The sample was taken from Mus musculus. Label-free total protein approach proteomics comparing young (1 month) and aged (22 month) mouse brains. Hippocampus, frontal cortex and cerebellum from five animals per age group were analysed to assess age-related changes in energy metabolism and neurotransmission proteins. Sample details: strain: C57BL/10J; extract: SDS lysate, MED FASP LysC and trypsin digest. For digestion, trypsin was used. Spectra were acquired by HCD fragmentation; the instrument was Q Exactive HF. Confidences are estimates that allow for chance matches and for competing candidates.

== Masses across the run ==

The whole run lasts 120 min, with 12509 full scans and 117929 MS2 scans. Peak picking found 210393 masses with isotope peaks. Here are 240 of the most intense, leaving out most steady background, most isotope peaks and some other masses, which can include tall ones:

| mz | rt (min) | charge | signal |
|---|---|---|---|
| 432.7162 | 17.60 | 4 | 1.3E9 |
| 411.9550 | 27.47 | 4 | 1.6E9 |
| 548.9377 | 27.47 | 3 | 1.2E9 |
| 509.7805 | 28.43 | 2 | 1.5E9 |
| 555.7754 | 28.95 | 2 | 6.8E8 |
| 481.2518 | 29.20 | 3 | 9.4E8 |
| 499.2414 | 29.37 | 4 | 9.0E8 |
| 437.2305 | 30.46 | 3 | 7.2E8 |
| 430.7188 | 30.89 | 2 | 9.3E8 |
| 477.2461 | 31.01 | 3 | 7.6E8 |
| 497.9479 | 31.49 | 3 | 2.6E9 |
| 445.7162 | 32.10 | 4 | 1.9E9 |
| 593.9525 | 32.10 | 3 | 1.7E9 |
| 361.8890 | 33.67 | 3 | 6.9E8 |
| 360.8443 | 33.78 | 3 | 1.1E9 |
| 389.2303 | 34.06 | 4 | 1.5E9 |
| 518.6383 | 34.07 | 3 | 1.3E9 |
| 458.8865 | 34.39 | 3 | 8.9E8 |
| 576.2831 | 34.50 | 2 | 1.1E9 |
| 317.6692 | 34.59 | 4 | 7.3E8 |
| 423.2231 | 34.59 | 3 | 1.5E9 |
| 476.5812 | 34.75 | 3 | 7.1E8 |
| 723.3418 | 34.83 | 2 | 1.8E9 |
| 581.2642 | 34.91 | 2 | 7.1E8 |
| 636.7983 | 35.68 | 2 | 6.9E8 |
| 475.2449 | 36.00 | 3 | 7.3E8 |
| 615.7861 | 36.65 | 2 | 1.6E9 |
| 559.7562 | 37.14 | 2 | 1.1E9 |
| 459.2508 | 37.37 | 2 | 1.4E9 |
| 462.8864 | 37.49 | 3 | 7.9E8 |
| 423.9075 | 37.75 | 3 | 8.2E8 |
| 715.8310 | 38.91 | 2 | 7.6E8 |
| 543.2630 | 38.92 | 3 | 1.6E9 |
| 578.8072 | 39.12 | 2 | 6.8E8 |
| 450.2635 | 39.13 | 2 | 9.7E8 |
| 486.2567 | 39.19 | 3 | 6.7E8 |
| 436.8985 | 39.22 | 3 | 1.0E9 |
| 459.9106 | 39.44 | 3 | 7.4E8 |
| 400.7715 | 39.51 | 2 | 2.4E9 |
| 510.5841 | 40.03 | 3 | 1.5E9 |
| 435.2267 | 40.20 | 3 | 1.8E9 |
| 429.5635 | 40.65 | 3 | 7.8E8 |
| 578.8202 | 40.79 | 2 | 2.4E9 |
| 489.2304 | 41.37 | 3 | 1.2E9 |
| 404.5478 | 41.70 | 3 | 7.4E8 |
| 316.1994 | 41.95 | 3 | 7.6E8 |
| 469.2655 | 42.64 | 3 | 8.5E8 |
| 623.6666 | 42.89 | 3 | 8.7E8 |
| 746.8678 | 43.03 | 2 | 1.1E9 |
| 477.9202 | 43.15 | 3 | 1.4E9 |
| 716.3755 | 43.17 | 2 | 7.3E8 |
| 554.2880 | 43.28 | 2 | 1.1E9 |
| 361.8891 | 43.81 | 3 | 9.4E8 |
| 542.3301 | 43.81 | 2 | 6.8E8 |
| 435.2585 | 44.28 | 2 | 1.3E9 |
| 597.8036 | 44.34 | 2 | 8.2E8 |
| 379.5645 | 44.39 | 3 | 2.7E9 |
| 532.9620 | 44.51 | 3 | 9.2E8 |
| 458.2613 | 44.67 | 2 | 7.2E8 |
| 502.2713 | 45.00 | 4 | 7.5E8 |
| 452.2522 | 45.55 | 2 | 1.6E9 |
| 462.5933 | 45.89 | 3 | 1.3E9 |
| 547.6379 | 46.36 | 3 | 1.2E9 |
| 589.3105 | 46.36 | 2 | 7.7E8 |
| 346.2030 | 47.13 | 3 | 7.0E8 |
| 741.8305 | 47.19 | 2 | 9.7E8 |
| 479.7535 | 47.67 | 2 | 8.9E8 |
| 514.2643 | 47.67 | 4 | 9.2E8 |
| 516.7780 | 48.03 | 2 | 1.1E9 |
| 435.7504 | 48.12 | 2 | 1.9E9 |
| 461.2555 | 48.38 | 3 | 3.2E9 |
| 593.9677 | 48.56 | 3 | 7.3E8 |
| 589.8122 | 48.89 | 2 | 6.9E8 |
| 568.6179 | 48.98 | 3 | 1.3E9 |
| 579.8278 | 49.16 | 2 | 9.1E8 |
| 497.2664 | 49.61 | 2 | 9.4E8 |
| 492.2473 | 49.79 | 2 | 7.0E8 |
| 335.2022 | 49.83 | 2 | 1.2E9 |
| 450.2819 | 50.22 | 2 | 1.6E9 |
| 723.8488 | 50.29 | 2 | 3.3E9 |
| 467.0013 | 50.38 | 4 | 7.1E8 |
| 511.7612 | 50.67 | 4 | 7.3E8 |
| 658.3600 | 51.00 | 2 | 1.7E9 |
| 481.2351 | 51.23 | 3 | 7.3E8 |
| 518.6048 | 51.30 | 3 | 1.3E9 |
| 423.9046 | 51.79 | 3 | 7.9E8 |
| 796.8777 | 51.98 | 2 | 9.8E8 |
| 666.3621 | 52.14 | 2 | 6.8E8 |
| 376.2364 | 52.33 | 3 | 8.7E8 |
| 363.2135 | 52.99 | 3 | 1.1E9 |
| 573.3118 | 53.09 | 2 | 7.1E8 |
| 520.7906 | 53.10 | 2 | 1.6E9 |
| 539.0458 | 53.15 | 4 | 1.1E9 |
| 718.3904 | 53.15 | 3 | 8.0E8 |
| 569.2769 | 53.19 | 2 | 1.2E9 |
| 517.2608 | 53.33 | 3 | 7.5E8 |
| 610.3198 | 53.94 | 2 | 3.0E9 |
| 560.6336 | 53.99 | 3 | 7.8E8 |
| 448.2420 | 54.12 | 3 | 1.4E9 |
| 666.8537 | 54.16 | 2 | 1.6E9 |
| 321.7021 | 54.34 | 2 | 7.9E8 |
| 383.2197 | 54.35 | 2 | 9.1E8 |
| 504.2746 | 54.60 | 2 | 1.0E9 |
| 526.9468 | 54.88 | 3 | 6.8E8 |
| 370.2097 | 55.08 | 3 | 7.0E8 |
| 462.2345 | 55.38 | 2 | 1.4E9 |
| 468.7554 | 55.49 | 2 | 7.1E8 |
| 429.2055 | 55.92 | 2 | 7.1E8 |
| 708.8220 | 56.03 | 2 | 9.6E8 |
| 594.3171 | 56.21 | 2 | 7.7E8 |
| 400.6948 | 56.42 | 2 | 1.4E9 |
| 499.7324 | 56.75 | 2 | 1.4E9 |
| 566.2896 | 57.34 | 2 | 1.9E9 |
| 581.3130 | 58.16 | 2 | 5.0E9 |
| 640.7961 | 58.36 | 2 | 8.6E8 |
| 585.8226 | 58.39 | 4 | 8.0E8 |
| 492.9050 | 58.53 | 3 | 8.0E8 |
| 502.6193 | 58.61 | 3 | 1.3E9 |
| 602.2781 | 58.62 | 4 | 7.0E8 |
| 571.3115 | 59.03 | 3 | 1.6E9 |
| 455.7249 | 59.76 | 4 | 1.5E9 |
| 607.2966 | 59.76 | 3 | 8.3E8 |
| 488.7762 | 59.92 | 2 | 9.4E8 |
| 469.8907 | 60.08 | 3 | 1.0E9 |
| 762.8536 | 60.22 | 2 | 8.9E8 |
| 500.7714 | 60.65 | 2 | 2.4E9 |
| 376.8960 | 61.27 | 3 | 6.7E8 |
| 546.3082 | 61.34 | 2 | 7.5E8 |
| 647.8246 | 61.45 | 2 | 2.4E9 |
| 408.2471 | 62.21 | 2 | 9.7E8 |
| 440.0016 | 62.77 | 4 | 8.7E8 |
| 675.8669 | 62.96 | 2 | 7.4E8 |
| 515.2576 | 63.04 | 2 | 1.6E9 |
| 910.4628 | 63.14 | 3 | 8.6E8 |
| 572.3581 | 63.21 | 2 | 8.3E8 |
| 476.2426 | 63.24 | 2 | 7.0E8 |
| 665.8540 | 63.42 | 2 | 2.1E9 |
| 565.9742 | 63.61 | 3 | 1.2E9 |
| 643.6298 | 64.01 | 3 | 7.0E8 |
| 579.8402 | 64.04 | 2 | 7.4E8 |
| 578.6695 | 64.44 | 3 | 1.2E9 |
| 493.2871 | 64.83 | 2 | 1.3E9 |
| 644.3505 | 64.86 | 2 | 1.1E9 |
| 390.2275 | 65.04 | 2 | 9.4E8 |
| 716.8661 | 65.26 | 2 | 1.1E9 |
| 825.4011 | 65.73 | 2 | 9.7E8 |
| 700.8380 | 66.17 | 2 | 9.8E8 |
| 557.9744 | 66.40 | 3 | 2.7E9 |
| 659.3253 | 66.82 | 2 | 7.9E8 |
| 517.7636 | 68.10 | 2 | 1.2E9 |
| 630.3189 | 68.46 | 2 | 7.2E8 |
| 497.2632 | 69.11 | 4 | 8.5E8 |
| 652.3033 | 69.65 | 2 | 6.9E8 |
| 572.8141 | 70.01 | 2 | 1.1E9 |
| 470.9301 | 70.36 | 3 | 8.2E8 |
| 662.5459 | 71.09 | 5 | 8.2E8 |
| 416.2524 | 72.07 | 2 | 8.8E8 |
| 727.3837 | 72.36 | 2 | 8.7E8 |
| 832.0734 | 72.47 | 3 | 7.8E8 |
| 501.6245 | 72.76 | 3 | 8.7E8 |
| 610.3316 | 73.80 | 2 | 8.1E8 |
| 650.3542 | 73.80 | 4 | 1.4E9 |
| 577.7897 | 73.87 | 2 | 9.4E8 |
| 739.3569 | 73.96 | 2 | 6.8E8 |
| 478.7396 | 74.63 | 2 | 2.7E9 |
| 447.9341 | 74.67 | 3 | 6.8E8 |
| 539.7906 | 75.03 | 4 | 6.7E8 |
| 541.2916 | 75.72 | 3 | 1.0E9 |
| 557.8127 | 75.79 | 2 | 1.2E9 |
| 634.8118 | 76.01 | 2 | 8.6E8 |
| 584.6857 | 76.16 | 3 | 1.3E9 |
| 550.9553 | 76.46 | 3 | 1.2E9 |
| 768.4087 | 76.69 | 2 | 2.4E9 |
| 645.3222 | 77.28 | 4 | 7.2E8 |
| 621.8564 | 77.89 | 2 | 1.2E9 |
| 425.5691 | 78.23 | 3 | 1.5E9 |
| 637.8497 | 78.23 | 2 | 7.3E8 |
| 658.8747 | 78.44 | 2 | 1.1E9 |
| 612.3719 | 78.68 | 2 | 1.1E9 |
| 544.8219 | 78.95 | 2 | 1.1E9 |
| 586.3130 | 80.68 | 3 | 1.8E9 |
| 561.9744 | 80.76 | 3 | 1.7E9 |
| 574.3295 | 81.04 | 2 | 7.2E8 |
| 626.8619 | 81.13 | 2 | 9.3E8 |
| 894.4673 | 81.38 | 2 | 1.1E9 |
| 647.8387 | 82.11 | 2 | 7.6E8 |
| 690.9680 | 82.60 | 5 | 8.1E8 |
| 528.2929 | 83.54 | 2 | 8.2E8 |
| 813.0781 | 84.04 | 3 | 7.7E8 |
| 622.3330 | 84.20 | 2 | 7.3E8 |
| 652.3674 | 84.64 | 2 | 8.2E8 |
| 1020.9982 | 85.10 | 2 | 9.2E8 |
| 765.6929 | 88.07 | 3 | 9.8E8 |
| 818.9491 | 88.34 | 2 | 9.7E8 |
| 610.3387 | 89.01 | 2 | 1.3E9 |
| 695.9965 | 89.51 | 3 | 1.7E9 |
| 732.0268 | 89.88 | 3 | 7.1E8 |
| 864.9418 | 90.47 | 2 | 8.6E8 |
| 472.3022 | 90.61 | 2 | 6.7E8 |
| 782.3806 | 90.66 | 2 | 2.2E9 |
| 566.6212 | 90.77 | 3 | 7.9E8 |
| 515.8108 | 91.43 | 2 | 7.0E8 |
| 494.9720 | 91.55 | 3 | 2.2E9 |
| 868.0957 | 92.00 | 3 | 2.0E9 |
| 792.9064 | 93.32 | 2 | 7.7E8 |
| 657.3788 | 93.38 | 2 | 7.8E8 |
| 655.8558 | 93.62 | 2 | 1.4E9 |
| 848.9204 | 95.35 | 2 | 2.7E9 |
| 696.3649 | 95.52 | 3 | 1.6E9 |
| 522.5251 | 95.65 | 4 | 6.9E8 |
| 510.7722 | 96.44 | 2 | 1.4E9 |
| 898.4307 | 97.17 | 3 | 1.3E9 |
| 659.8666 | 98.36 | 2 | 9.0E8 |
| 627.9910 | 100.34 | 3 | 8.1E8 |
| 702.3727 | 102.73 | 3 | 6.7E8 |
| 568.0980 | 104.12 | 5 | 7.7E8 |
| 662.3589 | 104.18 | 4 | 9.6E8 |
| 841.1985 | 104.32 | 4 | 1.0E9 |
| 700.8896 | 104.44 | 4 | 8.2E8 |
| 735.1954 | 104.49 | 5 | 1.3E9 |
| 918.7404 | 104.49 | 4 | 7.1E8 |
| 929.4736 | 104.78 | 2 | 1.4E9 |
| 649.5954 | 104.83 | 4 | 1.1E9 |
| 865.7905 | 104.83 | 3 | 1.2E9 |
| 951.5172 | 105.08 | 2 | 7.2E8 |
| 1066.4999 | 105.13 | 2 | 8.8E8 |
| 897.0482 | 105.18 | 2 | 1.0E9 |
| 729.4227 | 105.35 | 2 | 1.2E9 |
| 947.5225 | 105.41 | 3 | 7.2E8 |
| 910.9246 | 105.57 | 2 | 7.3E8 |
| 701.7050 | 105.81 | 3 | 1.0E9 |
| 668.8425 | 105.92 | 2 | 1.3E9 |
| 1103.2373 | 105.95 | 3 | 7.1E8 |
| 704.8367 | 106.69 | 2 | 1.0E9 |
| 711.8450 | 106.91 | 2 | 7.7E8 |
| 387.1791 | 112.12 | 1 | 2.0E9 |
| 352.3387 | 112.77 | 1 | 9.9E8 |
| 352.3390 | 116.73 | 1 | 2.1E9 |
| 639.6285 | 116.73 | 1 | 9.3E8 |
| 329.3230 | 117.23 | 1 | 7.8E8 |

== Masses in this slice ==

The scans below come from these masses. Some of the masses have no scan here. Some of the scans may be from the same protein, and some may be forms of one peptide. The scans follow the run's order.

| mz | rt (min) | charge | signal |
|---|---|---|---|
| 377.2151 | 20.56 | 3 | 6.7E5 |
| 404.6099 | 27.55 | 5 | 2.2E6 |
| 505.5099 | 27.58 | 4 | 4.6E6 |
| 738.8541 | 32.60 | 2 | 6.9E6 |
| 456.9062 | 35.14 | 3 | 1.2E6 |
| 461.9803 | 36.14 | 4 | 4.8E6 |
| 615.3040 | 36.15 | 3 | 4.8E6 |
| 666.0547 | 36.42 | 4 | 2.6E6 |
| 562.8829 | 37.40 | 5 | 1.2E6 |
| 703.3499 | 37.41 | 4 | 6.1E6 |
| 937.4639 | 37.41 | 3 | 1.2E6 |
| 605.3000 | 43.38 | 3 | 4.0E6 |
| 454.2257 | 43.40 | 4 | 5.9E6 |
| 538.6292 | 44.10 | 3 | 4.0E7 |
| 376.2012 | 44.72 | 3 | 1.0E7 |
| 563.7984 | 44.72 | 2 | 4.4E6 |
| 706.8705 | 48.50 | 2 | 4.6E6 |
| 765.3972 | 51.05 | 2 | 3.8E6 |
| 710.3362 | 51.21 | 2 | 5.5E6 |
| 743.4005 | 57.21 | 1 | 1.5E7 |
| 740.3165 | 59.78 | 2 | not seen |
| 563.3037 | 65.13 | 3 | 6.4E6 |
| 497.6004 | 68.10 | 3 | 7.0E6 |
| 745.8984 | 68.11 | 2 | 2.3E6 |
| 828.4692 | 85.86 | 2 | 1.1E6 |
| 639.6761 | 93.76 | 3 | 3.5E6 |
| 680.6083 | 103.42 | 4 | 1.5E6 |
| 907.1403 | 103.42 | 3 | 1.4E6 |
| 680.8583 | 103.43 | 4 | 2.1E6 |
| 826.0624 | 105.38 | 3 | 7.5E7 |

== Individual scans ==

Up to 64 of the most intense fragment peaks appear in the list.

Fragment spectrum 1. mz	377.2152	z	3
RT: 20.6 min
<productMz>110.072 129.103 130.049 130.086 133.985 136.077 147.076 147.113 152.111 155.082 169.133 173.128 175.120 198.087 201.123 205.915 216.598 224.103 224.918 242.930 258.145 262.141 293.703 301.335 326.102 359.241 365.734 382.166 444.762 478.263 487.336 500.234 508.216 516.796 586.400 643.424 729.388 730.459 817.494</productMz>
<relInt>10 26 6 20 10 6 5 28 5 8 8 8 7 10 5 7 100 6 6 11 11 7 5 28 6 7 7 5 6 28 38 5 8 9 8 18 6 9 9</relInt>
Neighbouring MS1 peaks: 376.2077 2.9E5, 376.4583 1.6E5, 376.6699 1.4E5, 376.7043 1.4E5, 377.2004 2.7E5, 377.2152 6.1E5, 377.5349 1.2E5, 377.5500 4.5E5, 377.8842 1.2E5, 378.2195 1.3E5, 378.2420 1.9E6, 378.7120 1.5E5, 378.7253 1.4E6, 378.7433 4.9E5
Rank 1: PGSASSGVARLK
Match probability: 0.99
Source protein: Cytospin-B (Specc1, Q5SXY1)
Fragment ions: [(129.103, "y1-H2O"), (130.086, "y1-NH3"), (147.113, "y1"), (155.082, "b2"), (224.103, "b3-H2O"), (293.703, "y5 2+"), (365.734, "y7 2+"), (382.166, "b5-H2O"), (444.762, "y9 2+"), (487.336, "y4"), (516.796, "y11 2+"), (586.400, "y5"), (643.424, "y6"), (730.459, "y7"), (817.494, "y8")]

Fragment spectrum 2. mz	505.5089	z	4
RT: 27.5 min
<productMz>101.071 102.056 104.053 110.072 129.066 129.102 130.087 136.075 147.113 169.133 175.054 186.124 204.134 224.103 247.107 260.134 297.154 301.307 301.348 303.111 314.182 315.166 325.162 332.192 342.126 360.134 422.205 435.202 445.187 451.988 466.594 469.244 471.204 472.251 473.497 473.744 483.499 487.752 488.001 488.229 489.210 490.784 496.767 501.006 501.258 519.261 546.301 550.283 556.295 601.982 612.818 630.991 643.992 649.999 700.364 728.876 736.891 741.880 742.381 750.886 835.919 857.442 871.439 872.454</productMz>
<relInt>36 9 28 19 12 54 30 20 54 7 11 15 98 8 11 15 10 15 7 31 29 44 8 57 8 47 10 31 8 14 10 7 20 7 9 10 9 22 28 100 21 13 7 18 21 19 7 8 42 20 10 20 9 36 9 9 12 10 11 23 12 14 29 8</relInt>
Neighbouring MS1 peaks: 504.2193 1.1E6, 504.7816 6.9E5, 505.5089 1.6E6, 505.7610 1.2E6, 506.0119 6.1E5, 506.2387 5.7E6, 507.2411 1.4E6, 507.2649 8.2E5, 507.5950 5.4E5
Rank 1: AGSHGPDRTRPLPGTPSGMK
Match probability: 0.99
Source protein: Cytospin-B (Specc1, Q5SXY1)
Fragment ions: [(101.071, "a2"), (104.053, "imm M"), (110.072, "imm H"), (129.066, "b2"), (129.102, "y1-H2O"), (130.087, "y1-NH3"), (147.113, "y1"), (260.134, "y5 2+"), (422.205, "y4"), (466.594, "y13 3+"), (473.497, "y18 4+"), (473.744, "y18 4+ iso1"), (487.752, "y19 4+"), (488.001, "y19 4+ iso1"), (501.006, "p-H2O 4+"), (501.258, "p-NH3 4+"), (519.261, "y5"), (556.295, "y16 3+"), (601.982, "y17 3+"), (612.818, "y12-NH3 2+"), (630.991, "y18 3+"), (649.999, "y19 3+"), (700.364, "b14 2+"), (741.880, "b15-H2O 2+"), (742.381, "b15-NH3 2+"), (750.886, "b15 2+"), (871.439, "b18 2+")]

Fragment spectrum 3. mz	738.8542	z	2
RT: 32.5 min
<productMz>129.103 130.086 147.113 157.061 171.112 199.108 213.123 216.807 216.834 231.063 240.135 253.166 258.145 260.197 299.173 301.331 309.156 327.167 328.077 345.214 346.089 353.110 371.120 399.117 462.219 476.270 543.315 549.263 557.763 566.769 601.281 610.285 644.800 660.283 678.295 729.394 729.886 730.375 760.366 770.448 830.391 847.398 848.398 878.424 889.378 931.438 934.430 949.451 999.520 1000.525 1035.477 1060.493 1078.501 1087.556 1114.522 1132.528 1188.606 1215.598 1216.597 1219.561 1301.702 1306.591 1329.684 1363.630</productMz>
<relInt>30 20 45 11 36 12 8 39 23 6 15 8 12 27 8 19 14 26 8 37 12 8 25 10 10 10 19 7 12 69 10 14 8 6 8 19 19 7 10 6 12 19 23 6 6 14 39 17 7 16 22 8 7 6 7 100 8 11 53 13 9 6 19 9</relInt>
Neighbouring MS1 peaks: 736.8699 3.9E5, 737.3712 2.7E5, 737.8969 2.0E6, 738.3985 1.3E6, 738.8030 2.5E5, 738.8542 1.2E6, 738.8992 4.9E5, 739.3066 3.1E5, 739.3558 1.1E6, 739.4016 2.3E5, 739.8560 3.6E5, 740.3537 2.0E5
Rank 1: LGSSPTSSCNPTPTK
Match probability: 0.99
Source protein: Cytospin-B (Specc1, Q5SXY1)
Fragment ions: [(129.103, "y1-H2O"), (130.086, "y1-NH3"), (147.113, "y1"), (171.112, "b2"), (199.108, "internal PT"), (240.135, "b3-H2O"), (258.145, "b3"), (327.167, "b4-H2O"), (345.214, "y3"), (543.315, "y5"), (557.763, "y11-H2O 2+"), (566.769, "y11 2+"), (601.281, "y12-H2O 2+"), (610.285, "y12 2+"), (644.800, "y13-H2O 2+"), (760.366, "y7"), (847.398, "y8"), (934.430, "y9"), (1035.477, "y10"), (1114.522, "y11-H2O"), (1132.528, "y11"), (1219.561, "y12"), (1306.591, "y13")]

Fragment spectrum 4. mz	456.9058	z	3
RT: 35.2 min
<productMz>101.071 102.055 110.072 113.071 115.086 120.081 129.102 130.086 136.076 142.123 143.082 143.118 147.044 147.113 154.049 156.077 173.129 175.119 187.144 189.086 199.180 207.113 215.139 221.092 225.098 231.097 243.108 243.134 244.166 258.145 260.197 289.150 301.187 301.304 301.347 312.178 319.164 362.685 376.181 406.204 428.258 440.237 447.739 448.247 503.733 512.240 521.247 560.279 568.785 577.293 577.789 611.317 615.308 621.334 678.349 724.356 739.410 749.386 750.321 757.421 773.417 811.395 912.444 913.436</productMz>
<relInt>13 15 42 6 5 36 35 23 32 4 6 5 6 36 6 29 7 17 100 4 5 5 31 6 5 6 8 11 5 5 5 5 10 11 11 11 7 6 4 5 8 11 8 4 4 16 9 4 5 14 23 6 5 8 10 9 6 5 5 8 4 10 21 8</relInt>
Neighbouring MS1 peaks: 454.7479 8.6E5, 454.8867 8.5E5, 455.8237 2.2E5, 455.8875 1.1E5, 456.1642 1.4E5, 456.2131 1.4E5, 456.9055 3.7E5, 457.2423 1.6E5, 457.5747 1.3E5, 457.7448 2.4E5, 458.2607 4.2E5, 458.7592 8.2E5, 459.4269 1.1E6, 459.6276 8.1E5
Rank 1: TILETSFHQHR
Match probability: 0.99
Source protein: Cytospin-B (Specc1, Q5SXY1)
Fragment ions: [(101.071, "imm Q"), (102.055, "imm E"), (110.072, "imm H"), (120.081, "imm F"), (175.119, "y1"), (187.144, "a2"), (189.086, "internal TS"), (215.139, "b2"), (231.097, "internal ET"), (243.134, "internal LE"), (289.150, "y4 2+"), (312.178, "y2"), (362.685, "y5 2+"), (406.204, "y6 2+"), (440.237, "y3"), (512.240, "y8-H2O 2+"), (521.247, "y8 2+"), (568.785, "y9-H2O 2+"), (577.293, "y4"), (577.789, "y9 2+"), (724.356, "y5"), (811.395, "y6"), (912.444, "y7")]

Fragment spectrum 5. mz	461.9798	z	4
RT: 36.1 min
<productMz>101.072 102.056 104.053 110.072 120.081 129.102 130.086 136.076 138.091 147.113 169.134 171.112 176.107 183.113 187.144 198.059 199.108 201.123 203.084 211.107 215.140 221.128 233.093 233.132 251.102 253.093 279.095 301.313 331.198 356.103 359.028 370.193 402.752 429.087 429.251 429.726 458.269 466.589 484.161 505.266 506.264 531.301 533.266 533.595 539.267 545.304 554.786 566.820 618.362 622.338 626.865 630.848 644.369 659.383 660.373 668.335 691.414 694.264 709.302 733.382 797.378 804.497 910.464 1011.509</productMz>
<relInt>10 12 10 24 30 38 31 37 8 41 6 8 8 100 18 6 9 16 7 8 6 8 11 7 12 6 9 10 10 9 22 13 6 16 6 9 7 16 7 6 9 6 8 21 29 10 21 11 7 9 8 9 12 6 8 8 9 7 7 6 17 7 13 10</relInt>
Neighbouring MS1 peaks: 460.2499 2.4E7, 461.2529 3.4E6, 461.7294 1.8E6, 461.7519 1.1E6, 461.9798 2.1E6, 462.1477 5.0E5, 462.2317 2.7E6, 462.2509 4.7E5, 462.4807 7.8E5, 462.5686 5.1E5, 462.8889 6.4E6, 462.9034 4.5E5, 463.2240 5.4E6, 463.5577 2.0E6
Rank 1: EVCDHQAEQLSRTSLK at M+1
Match probability: 0.99
Source protein: Cytospin-B (Specc1, Q5SXY1)
Fragment ions: [(101.072, "imm Q"), (102.056, "a1"), (110.072, "imm H"), (129.102, "y1-H2O"), (130.086, "y1-NH3"), (147.113, "y1"), (201.123, "a2"), (211.107, "b2-H2O"), (356.103, "internal CDH"), (402.752, "y7 2+"), (458.269, "y8-NH3 2+"), (466.589, "y12 3+"), (484.161, "internal CDHQ"), (531.301, "y9 2+"), (539.267, "y14 3+"), (566.820, "y10 2+"), (622.338, "y11-NH3 2+"), (630.848, "y11 2+"), (691.414, "y6"), (694.264, "b6-H2O"), (804.497, "y7")]

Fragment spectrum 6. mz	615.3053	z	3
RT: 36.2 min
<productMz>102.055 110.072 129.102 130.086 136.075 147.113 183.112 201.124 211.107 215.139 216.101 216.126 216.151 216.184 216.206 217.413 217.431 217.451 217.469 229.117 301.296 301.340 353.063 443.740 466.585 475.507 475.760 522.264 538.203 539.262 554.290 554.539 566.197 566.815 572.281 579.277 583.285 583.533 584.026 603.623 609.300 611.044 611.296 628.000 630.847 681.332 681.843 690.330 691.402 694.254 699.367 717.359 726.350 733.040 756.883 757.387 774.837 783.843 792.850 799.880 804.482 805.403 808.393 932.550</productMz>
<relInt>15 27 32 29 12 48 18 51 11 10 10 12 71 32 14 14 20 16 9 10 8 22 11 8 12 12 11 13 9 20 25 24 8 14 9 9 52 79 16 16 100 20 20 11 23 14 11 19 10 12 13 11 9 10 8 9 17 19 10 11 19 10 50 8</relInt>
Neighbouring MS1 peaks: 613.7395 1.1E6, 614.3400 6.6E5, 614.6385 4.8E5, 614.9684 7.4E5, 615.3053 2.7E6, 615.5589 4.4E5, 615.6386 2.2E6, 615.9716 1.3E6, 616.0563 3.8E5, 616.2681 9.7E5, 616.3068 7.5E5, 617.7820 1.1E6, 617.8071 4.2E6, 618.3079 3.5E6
Rank 1: EVCDHQAEQLSRTSLK
Match probability: 0.99
Source protein: Cytospin-B (Specc1, Q5SXY1)
Fragment ions: [(102.055, "a1"), (110.072, "imm H"), (129.102, "y1-H2O"), (130.086, "y1-NH3"), (147.113, "y1"), (201.124, "a2"), (211.107, "b2-H2O"), (216.126, "y4-NH3 2+"), (229.117, "b2"), (539.262, "y14 3+"), (566.197, "b5-H2O"), (566.815, "y10 2+"), (572.281, "y15 3+"), (609.300, "p-H2O 3+"), (630.847, "y11 2+"), (691.402, "y6"), (694.254, "b6-H2O"), (699.367, "y12 2+"), (756.883, "y13 2+"), (757.387, "y13 2+ iso1"), (783.843, "b14-H2O 2+"), (792.850, "b14 2+"), (799.880, "y14-NH3 2+"), (804.482, "y7"), (808.393, "y14 2+"), (932.550, "y8")]

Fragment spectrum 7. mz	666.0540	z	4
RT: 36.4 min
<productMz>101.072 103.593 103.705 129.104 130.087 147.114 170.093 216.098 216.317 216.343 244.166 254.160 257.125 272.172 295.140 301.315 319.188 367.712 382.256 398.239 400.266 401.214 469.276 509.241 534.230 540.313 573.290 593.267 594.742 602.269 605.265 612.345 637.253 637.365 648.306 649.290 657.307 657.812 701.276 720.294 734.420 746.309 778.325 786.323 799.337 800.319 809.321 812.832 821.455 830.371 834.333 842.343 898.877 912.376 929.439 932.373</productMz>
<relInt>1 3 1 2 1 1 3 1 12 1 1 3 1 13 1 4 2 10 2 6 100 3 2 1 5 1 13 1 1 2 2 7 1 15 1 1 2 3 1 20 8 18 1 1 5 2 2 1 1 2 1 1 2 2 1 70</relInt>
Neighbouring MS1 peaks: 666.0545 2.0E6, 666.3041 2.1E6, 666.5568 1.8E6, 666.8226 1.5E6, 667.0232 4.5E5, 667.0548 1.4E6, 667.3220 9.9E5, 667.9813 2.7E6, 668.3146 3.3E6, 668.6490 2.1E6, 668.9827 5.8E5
Rank 1: unassigned

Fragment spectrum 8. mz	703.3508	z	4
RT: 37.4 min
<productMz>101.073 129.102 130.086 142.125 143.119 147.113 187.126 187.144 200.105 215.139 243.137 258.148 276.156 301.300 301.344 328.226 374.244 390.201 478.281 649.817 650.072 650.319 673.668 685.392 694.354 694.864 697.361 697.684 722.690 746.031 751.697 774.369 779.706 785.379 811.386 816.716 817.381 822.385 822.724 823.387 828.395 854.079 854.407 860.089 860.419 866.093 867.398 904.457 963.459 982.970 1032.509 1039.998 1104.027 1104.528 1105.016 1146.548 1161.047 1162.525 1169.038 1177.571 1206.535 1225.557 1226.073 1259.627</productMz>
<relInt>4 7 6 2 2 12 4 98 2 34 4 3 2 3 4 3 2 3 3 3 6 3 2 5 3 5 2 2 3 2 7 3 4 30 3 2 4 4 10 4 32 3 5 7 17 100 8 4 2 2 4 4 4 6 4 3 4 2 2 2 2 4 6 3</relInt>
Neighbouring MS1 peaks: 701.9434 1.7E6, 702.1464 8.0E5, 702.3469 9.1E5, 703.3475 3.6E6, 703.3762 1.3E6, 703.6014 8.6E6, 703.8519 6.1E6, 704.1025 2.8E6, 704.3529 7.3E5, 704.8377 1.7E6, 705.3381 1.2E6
Rank 1: TILETSFHQHRERAEQLSQENEK
Match probability: 0.90
Source protein: Cytospin-B (Specc1, Q5SXY1)
Fragment ions: [(101.073, "imm Q"), (129.102, "y1-H2O"), (130.086, "y1-NH3"), (147.113, "y1"), (187.144, "a2"), (215.139, "b2"), (243.137, "internal LE"), (258.148, "y2-H2O"), (276.156, "y2"), (328.226, "b3"), (390.201, "y3"), (649.817, "y21 4+"), (650.072, "y21 4+ iso1"), (650.319, "y21 4+ iso2"), (673.668, "y16 3+"), (722.690, "y17 3+"), (751.697, "y18 3+"), (785.379, "y19 3+"), (828.395, "y20 3+"), (866.093, "y21 3+"), (1104.528, "y9"), (1169.038, "y19-NH3 2+"), (1177.571, "y19 2+"), (1259.627, "b21-NH3 2+")]

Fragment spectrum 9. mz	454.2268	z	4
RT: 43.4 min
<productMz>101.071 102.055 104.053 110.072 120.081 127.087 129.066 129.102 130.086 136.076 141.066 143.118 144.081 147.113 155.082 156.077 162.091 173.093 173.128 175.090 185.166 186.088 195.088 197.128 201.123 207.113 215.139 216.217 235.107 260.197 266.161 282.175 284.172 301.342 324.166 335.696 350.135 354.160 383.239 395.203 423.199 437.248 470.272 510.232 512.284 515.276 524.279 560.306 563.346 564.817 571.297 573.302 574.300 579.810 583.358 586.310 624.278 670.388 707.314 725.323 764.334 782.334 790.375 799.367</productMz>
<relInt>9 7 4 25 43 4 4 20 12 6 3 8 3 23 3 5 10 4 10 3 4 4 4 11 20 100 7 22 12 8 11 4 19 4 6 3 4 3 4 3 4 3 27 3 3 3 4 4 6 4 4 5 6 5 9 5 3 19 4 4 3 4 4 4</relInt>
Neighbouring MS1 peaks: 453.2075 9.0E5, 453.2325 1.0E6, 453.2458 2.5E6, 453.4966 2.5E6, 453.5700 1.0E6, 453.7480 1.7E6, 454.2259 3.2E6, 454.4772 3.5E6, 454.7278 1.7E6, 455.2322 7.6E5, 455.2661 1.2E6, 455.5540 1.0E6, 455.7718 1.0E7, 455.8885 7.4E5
Rank 1: SFDLGHSGGTGQSISVHK
Match probability: 0.90
Source protein: Cytospin-B (Specc1, Q5SXY1)
Fragment ions: [(101.071, "imm Q"), (110.072, "imm H"), (120.081, "imm F"), (129.102, "y1-H2O"), (130.086, "y1-NH3"), (147.113, "y1"), (173.128, "internal SI-CO"), (186.088, "internal GQ"), (195.088, "internal GH"), (201.123, "internal SI"), (207.113, "a2"), (235.107, "b2"), (266.161, "y2-H2O"), (284.172, "y2"), (324.166, "internal SVH"), (335.696, "y6 2+"), (350.135, "b3"), (383.239, "y3"), (395.203, "internal LGHS"), (423.199, "internal DLGH"), (437.248, "internal ISVH"), (470.272, "y4"), (583.358, "y5"), (670.388, "y6")]

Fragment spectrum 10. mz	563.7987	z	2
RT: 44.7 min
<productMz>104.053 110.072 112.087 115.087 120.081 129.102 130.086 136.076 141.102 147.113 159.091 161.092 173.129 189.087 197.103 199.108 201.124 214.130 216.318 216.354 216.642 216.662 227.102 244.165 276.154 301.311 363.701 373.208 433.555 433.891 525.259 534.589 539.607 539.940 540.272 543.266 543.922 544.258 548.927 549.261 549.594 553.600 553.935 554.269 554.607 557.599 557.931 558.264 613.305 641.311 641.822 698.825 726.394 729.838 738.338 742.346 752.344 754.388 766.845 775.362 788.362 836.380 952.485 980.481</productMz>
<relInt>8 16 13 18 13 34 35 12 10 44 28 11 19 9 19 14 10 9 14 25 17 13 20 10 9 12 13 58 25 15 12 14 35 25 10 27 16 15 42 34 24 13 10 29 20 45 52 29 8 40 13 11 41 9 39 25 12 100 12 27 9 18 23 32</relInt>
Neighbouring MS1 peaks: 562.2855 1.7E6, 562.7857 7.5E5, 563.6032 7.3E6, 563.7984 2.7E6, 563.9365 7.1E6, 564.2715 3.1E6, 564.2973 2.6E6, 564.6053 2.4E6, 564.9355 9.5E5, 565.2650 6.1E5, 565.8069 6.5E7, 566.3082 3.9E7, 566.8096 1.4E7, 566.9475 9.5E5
Rank 1: SYRSFLPEK
Match probability: 0.95
Source protein: (E3-independent) E2 ubiquitin-conjugating enzyme UBE2O (Ube2o, Q6ZPJ3)
Fragment ions: [(112.087, "imm R-NH3"), (120.081, "imm F"), (129.102, "y1-H2O"), (130.086, "y1-NH3"), (136.076, "imm Y"), (147.113, "y1"), (276.154, "y2"), (373.208, "y3"), (554.269, "internal YRSF"), (613.305, "a5"), (641.311, "b5"), (726.394, "a6"), (754.388, "b6"), (952.485, "a8"), (980.481, "b8")]

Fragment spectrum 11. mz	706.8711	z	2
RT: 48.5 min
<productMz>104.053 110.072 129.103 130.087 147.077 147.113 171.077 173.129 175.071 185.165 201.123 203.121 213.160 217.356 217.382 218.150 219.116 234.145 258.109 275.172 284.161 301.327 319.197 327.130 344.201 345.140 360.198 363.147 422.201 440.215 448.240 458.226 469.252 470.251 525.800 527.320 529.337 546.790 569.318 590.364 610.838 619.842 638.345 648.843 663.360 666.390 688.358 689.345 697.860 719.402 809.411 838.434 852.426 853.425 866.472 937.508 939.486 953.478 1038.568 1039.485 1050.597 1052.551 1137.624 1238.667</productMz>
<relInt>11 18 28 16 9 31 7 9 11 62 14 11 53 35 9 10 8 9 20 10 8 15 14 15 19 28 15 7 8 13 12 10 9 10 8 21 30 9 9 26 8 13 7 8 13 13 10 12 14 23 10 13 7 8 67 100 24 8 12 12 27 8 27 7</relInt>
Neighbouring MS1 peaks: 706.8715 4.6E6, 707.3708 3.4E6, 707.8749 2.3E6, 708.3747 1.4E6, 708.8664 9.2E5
Rank 1: SSTSLAFESRLSK
Match probability: 0.99
Source protein: Cytospin-B (Specc1, Q5SXY1)
Fragment ions: [(129.103, "y1-H2O"), (130.087, "y1-NH3"), (147.077, "a2"), (147.113, "y1"), (173.129, "internal SL-CO"), (175.071, "b2"), (201.123, "internal SL"), (234.145, "y2"), (258.109, "b3-H2O"), (345.140, "b4-H2O"), (363.147, "b4"), (458.226, "b5-H2O"), (469.252, "y8 2+"), (525.800, "y9 2+"), (569.318, "y10 2+"), (590.364, "y5"), (610.838, "y11-H2O 2+"), (619.842, "y11 2+"), (663.360, "y12 2+"), (697.860, "p-H2O 2+"), (719.402, "y6"), (866.472, "y7"), (937.508, "y8"), (1050.597, "y9"), (1137.624, "y10"), (1238.667, "y11")]

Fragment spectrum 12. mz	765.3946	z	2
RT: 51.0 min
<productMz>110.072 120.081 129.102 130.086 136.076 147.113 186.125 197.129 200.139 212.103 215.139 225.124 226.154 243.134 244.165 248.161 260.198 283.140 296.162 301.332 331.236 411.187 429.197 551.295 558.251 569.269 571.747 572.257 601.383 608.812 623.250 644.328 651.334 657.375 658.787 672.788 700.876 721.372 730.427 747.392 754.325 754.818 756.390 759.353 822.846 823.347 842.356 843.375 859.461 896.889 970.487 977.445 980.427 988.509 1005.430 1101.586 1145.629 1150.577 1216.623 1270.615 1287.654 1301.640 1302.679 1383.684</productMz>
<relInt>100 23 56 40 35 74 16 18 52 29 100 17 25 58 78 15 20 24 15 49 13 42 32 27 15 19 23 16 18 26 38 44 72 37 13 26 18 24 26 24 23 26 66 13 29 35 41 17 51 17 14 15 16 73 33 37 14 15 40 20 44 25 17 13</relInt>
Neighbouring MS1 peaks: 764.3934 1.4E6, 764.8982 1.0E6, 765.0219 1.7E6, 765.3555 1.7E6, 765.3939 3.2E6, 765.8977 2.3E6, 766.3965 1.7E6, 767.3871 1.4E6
Rank 1: ELADLEEENRALK
Match probability: 0.99
Source protein: Cytospin-B (Specc1, Q5SXY1)
Fragment ions: [(129.102, "y1-H2O"), (130.086, "y1-NH3"), (147.113, "y1"), (215.139, "a2"), (225.124, "b2-H2O"), (243.134, "b2"), (260.198, "y2"), (296.162, "b3-H2O"), (331.236, "y3"), (411.187, "b4-H2O"), (429.197, "b4"), (551.295, "y9 2+"), (601.383, "y5"), (608.812, "y10 2+"), (644.328, "y11 2+"), (700.876, "y12 2+"), (730.427, "y6"), (756.390, "p-H2O 2+"), (859.461, "y7"), (970.487, "y8-H2O"), (988.509, "y8"), (1101.586, "y9"), (1216.623, "y10"), (1270.615, "b11"), (1287.654, "y11"), (1383.684, "b12")]

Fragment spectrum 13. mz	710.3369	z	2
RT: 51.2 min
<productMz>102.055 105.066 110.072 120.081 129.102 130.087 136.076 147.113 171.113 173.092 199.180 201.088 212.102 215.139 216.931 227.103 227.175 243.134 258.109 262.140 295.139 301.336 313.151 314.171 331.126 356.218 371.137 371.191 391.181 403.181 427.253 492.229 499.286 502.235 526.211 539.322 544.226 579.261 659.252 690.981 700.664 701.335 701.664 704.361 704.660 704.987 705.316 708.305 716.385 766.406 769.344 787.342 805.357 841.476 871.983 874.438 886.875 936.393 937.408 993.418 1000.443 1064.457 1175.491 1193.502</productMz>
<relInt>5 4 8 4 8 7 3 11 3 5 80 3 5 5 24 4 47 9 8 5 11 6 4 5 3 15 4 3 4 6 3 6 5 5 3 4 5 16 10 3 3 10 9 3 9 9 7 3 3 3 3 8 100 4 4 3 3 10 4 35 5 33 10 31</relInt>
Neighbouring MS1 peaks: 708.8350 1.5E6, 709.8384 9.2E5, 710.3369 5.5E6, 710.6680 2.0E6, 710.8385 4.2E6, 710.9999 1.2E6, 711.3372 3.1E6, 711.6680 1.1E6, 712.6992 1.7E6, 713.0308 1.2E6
Rank 1: LLEAGMPESTEDK
Match probability: 0.99
Source protein: (E3-independent) E2 ubiquitin-conjugating enzyme UBE2O (Ube2o, Q6ZPJ3)
Fragment ions: [(102.055, "imm E"), (129.102, "y1-H2O"), (130.087, "y1-NH3"), (147.113, "y1"), (173.092, "internal EA-CO"), (199.180, "a2"), (201.088, "internal EA"), (215.139, "internal LE-CO"), (227.103, "internal PE"), (227.175, "b2"), (243.134, "internal LE"), (258.109, "internal EAG"), (262.140, "y2"), (314.171, "internal LEA"), (356.218, "b3"), (371.191, "internal LEAG"), (391.181, "y3"), (403.181, "y7 2+"), (427.253, "b4"), (492.229, "y4"), (544.226, "internal PESTE"), (579.261, "y5"), (659.252, "internal PESTED"), (701.335, "p-H2O 2+"), (708.305, "y6"), (787.342, "y7-H2O"), (805.357, "y7"), (936.393, "y8"), (993.418, "y9"), (1064.457, "y10"), (1175.491, "y11-H2O"), (1193.502, "y11")]

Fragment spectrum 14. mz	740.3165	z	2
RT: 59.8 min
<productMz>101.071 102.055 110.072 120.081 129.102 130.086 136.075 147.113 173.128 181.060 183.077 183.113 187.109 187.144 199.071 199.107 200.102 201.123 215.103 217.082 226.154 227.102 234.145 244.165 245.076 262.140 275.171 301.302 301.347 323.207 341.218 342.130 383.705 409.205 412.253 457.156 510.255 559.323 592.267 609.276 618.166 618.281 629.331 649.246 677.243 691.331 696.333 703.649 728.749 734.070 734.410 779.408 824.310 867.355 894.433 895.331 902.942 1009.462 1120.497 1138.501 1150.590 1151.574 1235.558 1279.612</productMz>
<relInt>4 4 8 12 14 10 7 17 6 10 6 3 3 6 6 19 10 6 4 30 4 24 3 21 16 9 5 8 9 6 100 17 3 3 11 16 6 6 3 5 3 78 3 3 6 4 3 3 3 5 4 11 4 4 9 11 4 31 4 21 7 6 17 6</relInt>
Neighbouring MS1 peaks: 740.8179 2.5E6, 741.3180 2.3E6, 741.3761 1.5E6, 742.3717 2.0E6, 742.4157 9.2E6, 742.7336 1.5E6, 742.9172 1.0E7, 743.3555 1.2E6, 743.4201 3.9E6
Rank 1: DEPEDDGYFAPPK
Match probability: 0.99
Source protein: DNA topoisomerase 1 (Top1, Q04750)
Fragment ions: [(102.055, "imm E"), (120.081, "imm F"), (129.102, "y1-H2O"), (130.086, "y1-NH3"), (136.075, "imm Y"), (147.113, "y1"), (199.107, "internal EP-CO"), (217.082, "a2"), (226.154, "y2-H2O"), (227.102, "internal EP"), (244.165, "y2"), (245.076, "b2"), (323.207, "y3-H2O"), (341.218, "y3"), (342.130, "b3"), (412.253, "y4"), (457.156, "internal PEDD"), (559.323, "y5"), (609.276, "y11-H2O 2+"), (618.281, "y11 2+"), (677.243, "internal PEDDGY"), (779.408, "y7"), (894.433, "y8"), (1009.462, "y9"), (1120.497, "y10-H2O"), (1138.501, "y10"), (1235.558, "y11")]

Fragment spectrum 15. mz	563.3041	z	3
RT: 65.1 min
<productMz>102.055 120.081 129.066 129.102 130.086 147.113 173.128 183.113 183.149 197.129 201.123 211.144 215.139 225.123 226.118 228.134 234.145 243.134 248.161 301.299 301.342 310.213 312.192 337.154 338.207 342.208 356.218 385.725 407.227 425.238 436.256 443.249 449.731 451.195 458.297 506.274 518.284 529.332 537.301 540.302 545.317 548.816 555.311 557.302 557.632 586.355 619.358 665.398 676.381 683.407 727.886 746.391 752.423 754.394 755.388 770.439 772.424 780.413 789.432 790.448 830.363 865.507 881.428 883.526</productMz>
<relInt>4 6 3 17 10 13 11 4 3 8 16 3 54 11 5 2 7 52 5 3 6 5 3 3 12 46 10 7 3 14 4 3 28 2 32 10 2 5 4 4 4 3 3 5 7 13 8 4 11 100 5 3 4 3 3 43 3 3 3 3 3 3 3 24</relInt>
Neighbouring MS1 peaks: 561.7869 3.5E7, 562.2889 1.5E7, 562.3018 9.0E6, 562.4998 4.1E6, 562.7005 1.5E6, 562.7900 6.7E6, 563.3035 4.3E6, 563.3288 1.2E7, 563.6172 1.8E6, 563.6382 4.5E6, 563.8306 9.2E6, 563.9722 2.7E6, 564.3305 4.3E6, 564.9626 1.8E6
Rank 1: RRIMPEDIIINCSK
Match probability: 0.90
Source protein: DNA topoisomerase 1 (Top1, Q04750)
Fragment ions: [(102.055, "imm E"), (129.102, "y1-H2O"), (130.086, "y1-NH3"), (147.113, "y1"), (234.145, "y2"), (337.154, "y3"), (449.731, "b7 2+"), (451.195, "y4"), (506.274, "b8 2+"), (540.302, "b4-NH3"), (557.302, "p-H2O 3+"), (557.632, "p-NH3 3+"), (619.358, "b10 2+"), (676.381, "b11 2+"), (727.886, "b12 2+"), (790.448, "y7"), (881.428, "b7-NH3")]
Further peaks fit a co-eluting peptide: ELLSPGAPLTK, 2+, precursor 563.33. Ions: b2 243.134, y2 248.161, b3 356.218, b4 443.249, y4 458.297, y5 529.332, y6 586.355, y7 683.407, y8 770.439, y9 883.526

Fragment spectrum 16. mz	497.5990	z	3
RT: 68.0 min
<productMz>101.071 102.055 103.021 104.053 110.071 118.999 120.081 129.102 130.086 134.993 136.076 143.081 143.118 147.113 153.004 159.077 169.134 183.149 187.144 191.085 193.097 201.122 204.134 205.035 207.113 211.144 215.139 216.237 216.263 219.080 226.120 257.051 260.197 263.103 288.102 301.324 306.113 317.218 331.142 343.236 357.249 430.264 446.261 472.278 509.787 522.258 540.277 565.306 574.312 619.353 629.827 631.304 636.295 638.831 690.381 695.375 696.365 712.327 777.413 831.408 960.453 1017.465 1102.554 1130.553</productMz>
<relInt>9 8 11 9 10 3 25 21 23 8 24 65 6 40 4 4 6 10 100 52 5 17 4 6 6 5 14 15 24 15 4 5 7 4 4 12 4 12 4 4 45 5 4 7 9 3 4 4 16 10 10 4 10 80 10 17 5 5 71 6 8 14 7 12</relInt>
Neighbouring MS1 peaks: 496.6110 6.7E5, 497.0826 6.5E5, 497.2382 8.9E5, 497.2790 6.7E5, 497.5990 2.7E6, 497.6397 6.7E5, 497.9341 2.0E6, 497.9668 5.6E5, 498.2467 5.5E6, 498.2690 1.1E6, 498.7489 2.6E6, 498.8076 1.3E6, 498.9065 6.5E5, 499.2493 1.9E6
Rank 1: TLEECRVTLEGLK
Match probability: 0.99
Source protein: Cytospin-B (Specc1, Q5SXY1)
Fragment ions: [(102.055, "imm E"), (129.102, "y1-H2O"), (130.086, "y1-NH3"), (147.113, "y1"), (187.144, "a2"), (215.139, "b2"), (260.197, "y2"), (317.218, "y3"), (446.261, "y4"), (509.787, "y9 2+"), (565.306, "y10-H2O 2+"), (574.312, "y10 2+"), (629.827, "y11-H2O 2+"), (638.831, "y11 2+"), (695.375, "y12 2+"), (831.408, "b7")]

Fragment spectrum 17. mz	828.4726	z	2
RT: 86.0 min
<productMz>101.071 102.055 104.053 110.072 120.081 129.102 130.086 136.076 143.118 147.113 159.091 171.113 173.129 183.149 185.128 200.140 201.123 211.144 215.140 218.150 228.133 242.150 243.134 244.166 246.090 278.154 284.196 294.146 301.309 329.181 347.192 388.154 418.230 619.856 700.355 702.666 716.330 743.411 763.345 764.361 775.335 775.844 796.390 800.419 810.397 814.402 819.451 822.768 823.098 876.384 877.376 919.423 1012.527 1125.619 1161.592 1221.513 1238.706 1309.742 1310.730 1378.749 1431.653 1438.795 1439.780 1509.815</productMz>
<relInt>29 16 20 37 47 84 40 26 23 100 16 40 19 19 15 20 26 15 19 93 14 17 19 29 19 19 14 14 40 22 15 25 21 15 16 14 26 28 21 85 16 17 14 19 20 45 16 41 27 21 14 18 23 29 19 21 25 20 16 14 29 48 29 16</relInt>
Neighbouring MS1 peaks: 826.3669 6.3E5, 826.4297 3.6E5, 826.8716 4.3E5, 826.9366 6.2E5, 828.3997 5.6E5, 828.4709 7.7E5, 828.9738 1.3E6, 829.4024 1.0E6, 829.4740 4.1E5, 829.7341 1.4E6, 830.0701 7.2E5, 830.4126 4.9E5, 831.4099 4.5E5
Rank 1: AVLESQVRELLAEAK
Match probability: 0.99
Source protein: Cytospin-B (Specc1, Q5SXY1)
Fragment ions: [(101.071, "imm Q"), (102.055, "imm E"), (129.102, "y1-H2O"), (130.086, "y1-NH3"), (143.118, "a2"), (147.113, "y1"), (171.113, "b2"), (200.140, "y2-H2O"), (201.123, "y2-NH3"), (218.150, "y2"), (284.196, "b3"), (329.181, "y3-H2O"), (347.192, "y3"), (418.230, "y4"), (619.856, "b11 2+"), (743.411, "y13 2+"), (819.451, "p-H2O 2+"), (1012.527, "b9"), (1125.619, "b10"), (1238.706, "b11"), (1309.742, "b12"), (1438.795, "b13"), (1509.815, "b14")]

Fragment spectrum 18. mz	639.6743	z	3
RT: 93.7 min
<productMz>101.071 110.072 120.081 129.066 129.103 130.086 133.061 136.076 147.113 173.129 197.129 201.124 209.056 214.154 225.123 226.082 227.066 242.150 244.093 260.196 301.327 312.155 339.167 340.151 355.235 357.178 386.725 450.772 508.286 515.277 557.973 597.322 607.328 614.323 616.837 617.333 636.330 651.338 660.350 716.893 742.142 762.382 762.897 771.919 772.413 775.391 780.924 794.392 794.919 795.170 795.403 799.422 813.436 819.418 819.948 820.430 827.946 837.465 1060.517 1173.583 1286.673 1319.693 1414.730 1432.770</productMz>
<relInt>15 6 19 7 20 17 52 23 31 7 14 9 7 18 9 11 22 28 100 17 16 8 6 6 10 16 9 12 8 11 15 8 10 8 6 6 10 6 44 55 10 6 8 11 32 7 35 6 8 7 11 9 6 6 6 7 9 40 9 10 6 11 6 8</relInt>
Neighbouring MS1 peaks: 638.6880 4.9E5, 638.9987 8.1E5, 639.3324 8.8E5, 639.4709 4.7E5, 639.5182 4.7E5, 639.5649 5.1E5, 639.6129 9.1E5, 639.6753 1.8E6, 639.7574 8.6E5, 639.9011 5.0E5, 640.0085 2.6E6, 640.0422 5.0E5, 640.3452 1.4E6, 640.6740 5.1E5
Rank 1: DQLQLSCTELRQELLK
Match probability: 0.90
Source protein: Cytospin-B (Specc1, Q5SXY1)
Fragment ions: [(101.071, "imm Q"), (129.103, "y1-H2O"), (130.086, "y1-NH3"), (147.113, "y1"), (173.129, "internal LS-CO"), (201.124, "internal LS"), (214.154, "internal QL-CO"), (226.082, "b2-H2O"), (227.066, "b2-NH3"), (242.150, "internal QL"), (244.093, "b2"), (260.196, "y2"), (339.167, "b3-H2O"), (340.151, "b3-NH3"), (355.235, "internal LQL"), (357.178, "b3"), (616.837, "y10 2+"), (617.333, "y10 2+ iso1"), (660.350, "y11 2+"), (716.893, "y12 2+"), (771.919, "y13-H2O 2+"), (772.413, "y13-NH3 2+"), (780.924, "y13 2+"), (837.465, "y14 2+"), (1319.693, "y11"), (1432.770, "y12")]

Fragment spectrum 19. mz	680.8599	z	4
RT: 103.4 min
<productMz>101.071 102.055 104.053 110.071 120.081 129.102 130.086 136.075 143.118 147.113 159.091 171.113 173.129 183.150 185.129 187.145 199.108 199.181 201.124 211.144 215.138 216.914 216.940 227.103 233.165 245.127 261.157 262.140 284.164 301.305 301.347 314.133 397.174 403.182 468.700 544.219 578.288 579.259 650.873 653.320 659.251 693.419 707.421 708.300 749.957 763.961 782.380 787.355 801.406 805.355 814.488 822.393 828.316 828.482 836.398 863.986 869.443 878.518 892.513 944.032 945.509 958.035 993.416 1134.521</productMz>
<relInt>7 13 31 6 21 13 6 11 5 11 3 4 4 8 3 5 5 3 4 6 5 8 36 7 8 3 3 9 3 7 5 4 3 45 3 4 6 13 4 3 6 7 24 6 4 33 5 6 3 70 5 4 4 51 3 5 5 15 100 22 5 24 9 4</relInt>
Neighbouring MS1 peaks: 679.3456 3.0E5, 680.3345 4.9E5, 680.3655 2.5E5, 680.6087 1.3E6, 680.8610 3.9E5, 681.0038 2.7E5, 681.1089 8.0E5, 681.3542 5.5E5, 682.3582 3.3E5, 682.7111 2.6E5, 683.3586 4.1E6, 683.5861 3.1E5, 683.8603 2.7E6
Rank 1: SIRGVLTQFRAALLEAGMPESTEDK at M+1
Match probability: 0.99
Source protein: (E3-independent) E2 ubiquitin-conjugating enzyme UBE2O (Ube2o, Q6ZPJ3)
Fragment ions: [(101.071, "imm Q"), (102.055, "imm E"), (104.053, "imm M"), (120.081, "imm F"), (129.102, "y1-H2O"), (130.086, "y1-NH3"), (147.113, "y1"), (173.129, "a2"), (185.129, "internal AL"), (187.145, "internal LT-CO"), (199.108, "internal PE-CO"), (201.124, "b2"), (215.138, "internal LT"), (227.103, "internal PE"), (262.140, "y2"), (314.133, "internal PES"), (403.182, "y7 2+"), (468.700, "y8 2+"), (579.259, "y5"), (650.873, "b12 2+"), (659.251, "internal PESTED"), (707.421, "b13 2+"), (708.300, "y6"), (763.961, "b14 2+"), (787.355, "y7-H2O"), (805.355, "y7"), (828.482, "b15 2+"), (892.513, "b17 2+"), (958.035, "b18 2+"), (993.416, "y9")]

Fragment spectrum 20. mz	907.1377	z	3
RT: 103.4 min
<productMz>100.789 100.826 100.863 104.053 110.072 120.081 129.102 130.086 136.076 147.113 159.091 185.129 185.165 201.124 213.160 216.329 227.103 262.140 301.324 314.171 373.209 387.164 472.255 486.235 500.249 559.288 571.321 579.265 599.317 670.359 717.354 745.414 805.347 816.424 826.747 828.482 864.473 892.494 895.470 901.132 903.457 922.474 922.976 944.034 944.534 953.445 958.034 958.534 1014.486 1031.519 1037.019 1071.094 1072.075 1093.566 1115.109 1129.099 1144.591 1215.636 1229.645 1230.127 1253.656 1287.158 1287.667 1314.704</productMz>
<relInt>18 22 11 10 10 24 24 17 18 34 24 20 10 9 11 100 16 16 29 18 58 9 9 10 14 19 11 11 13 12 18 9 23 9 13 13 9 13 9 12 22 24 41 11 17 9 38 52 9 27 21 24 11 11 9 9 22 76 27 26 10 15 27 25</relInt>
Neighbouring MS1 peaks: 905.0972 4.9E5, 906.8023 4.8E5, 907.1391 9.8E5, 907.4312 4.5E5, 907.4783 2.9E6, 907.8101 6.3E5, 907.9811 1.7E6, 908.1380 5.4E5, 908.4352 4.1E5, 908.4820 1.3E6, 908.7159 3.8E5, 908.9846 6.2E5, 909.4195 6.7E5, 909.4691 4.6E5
Against scan 13, the neutral mass is about 1299.73 Da heavier. The peaks in common include that scan's y1, y2 and y5.
Rank 1: SIRGVLTQFRAALLEAGMPESTEDK
Match probability: 0.90
Source protein: (E3-independent) E2 ubiquitin-conjugating enzyme UBE2O (Ube2o, Q6ZPJ3)
Fragment ions: [(104.053, "imm M"), (120.081, "imm F"), (129.102, "y1-H2O"), (130.086, "y1-NH3"), (147.113, "y1"), (201.124, "b2"), (262.140, "y2"), (314.171, "internal LEA"), (579.265, "y5"), (828.482, "b15 2+"), (901.132, "p-H2O 3+"), (958.034, "b18 2+"), (958.534, "b18 2+ iso1"), (1071.094, "b20 2+"), (1144.591, "y21-H2O 2+"), (1229.645, "b23 2+"), (1287.158, "b24 2+"), (1287.667, "b24 2+ iso1")]

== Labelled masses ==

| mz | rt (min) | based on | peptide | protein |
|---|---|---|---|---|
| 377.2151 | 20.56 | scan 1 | PGSASSGVARLK | Specc1 |
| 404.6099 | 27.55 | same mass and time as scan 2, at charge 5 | AGSHGPDRTRPLPGTPSGMK | Specc1 |
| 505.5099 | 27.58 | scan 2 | AGSHGPDRTRPLPGTPSGMK | Specc1 |
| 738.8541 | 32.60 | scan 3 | LGSSPTSSCNPTPTK | Specc1 |
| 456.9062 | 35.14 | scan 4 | TILETSFHQHR | Specc1 |
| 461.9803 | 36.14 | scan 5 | EVCDHQAEQLSRTSLK at M+1 | Specc1 |
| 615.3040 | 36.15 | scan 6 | EVCDHQAEQLSRTSLK | Specc1 |
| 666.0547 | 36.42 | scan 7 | unknown | - |
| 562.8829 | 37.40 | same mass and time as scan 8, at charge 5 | TILETSFHQHRERAEQLSQENEK | Specc1 |
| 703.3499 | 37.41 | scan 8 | TILETSFHQHRERAEQLSQENEK | Specc1 |
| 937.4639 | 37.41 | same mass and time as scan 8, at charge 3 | TILETSFHQHRERAEQLSQENEK | Specc1 |
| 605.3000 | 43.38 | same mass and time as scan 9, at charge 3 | SFDLGHSGGTGQSISVHK | Specc1 |
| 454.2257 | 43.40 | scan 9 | SFDLGHSGGTGQSISVHK | Specc1 |
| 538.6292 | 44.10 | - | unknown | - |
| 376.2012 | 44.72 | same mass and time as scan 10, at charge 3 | SYRSFLPEK | Ube2o |
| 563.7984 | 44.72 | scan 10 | SYRSFLPEK | Ube2o |
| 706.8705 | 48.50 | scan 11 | SSTSLAFESRLSK | Specc1 |
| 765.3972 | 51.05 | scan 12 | ELADLEEENRALK | Specc1 |
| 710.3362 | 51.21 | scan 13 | LLEAGMPESTEDK | Ube2o |
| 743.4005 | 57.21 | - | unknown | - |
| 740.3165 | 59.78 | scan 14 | DEPEDDGYFAPPK | Top1 |
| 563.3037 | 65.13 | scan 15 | RRIMPEDIIINCSK | Top1 |
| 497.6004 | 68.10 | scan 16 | TLEECRVTLEGLK | Specc1 |
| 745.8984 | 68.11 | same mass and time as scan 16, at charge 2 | TLEECRVTLEGLK | Specc1 |
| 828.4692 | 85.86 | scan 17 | AVLESQVRELLAEAK | Specc1 |
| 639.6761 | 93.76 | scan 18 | DQLQLSCTELRQELLK | Specc1 |
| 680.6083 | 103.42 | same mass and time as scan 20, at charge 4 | SIRGVLTQFRAALLEAGMPESTEDK | Ube2o |
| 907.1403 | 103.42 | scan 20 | SIRGVLTQFRAALLEAGMPESTEDK | Ube2o |
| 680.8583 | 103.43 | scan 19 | SIRGVLTQFRAALLEAGMPESTEDK at M+1 | Ube2o |
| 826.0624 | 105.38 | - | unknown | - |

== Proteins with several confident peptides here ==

- Scans 1, 2, 3, 4, 5, 6, 8, 9, 11, 12, 16, 17 and 18: 12 peptides of Cytospin-B (Specc1, Q5SXY1). These scans cover residues 14-33, 37-49, 62-73, 130-144, 163-177, 238-250, 419-441, 535-547, 592-607, 631-646 and 826-843 of its 1067 residues.
- Scans 10, 13, 19 and 20: 3 peptides of (E3-independent) E2 ubiquitin-conjugating enzyme UBE2O (Ube2o, Q6ZPJ3). These scans cover residues 1236-1244 and 1264-1288 of its 1288 residues.
- Scans 14 and 15: 2 peptides of DNA topoisomerase 1 (Top1, Q04750). These scans cover residues 120-132 and 377-390 of its 767 residues.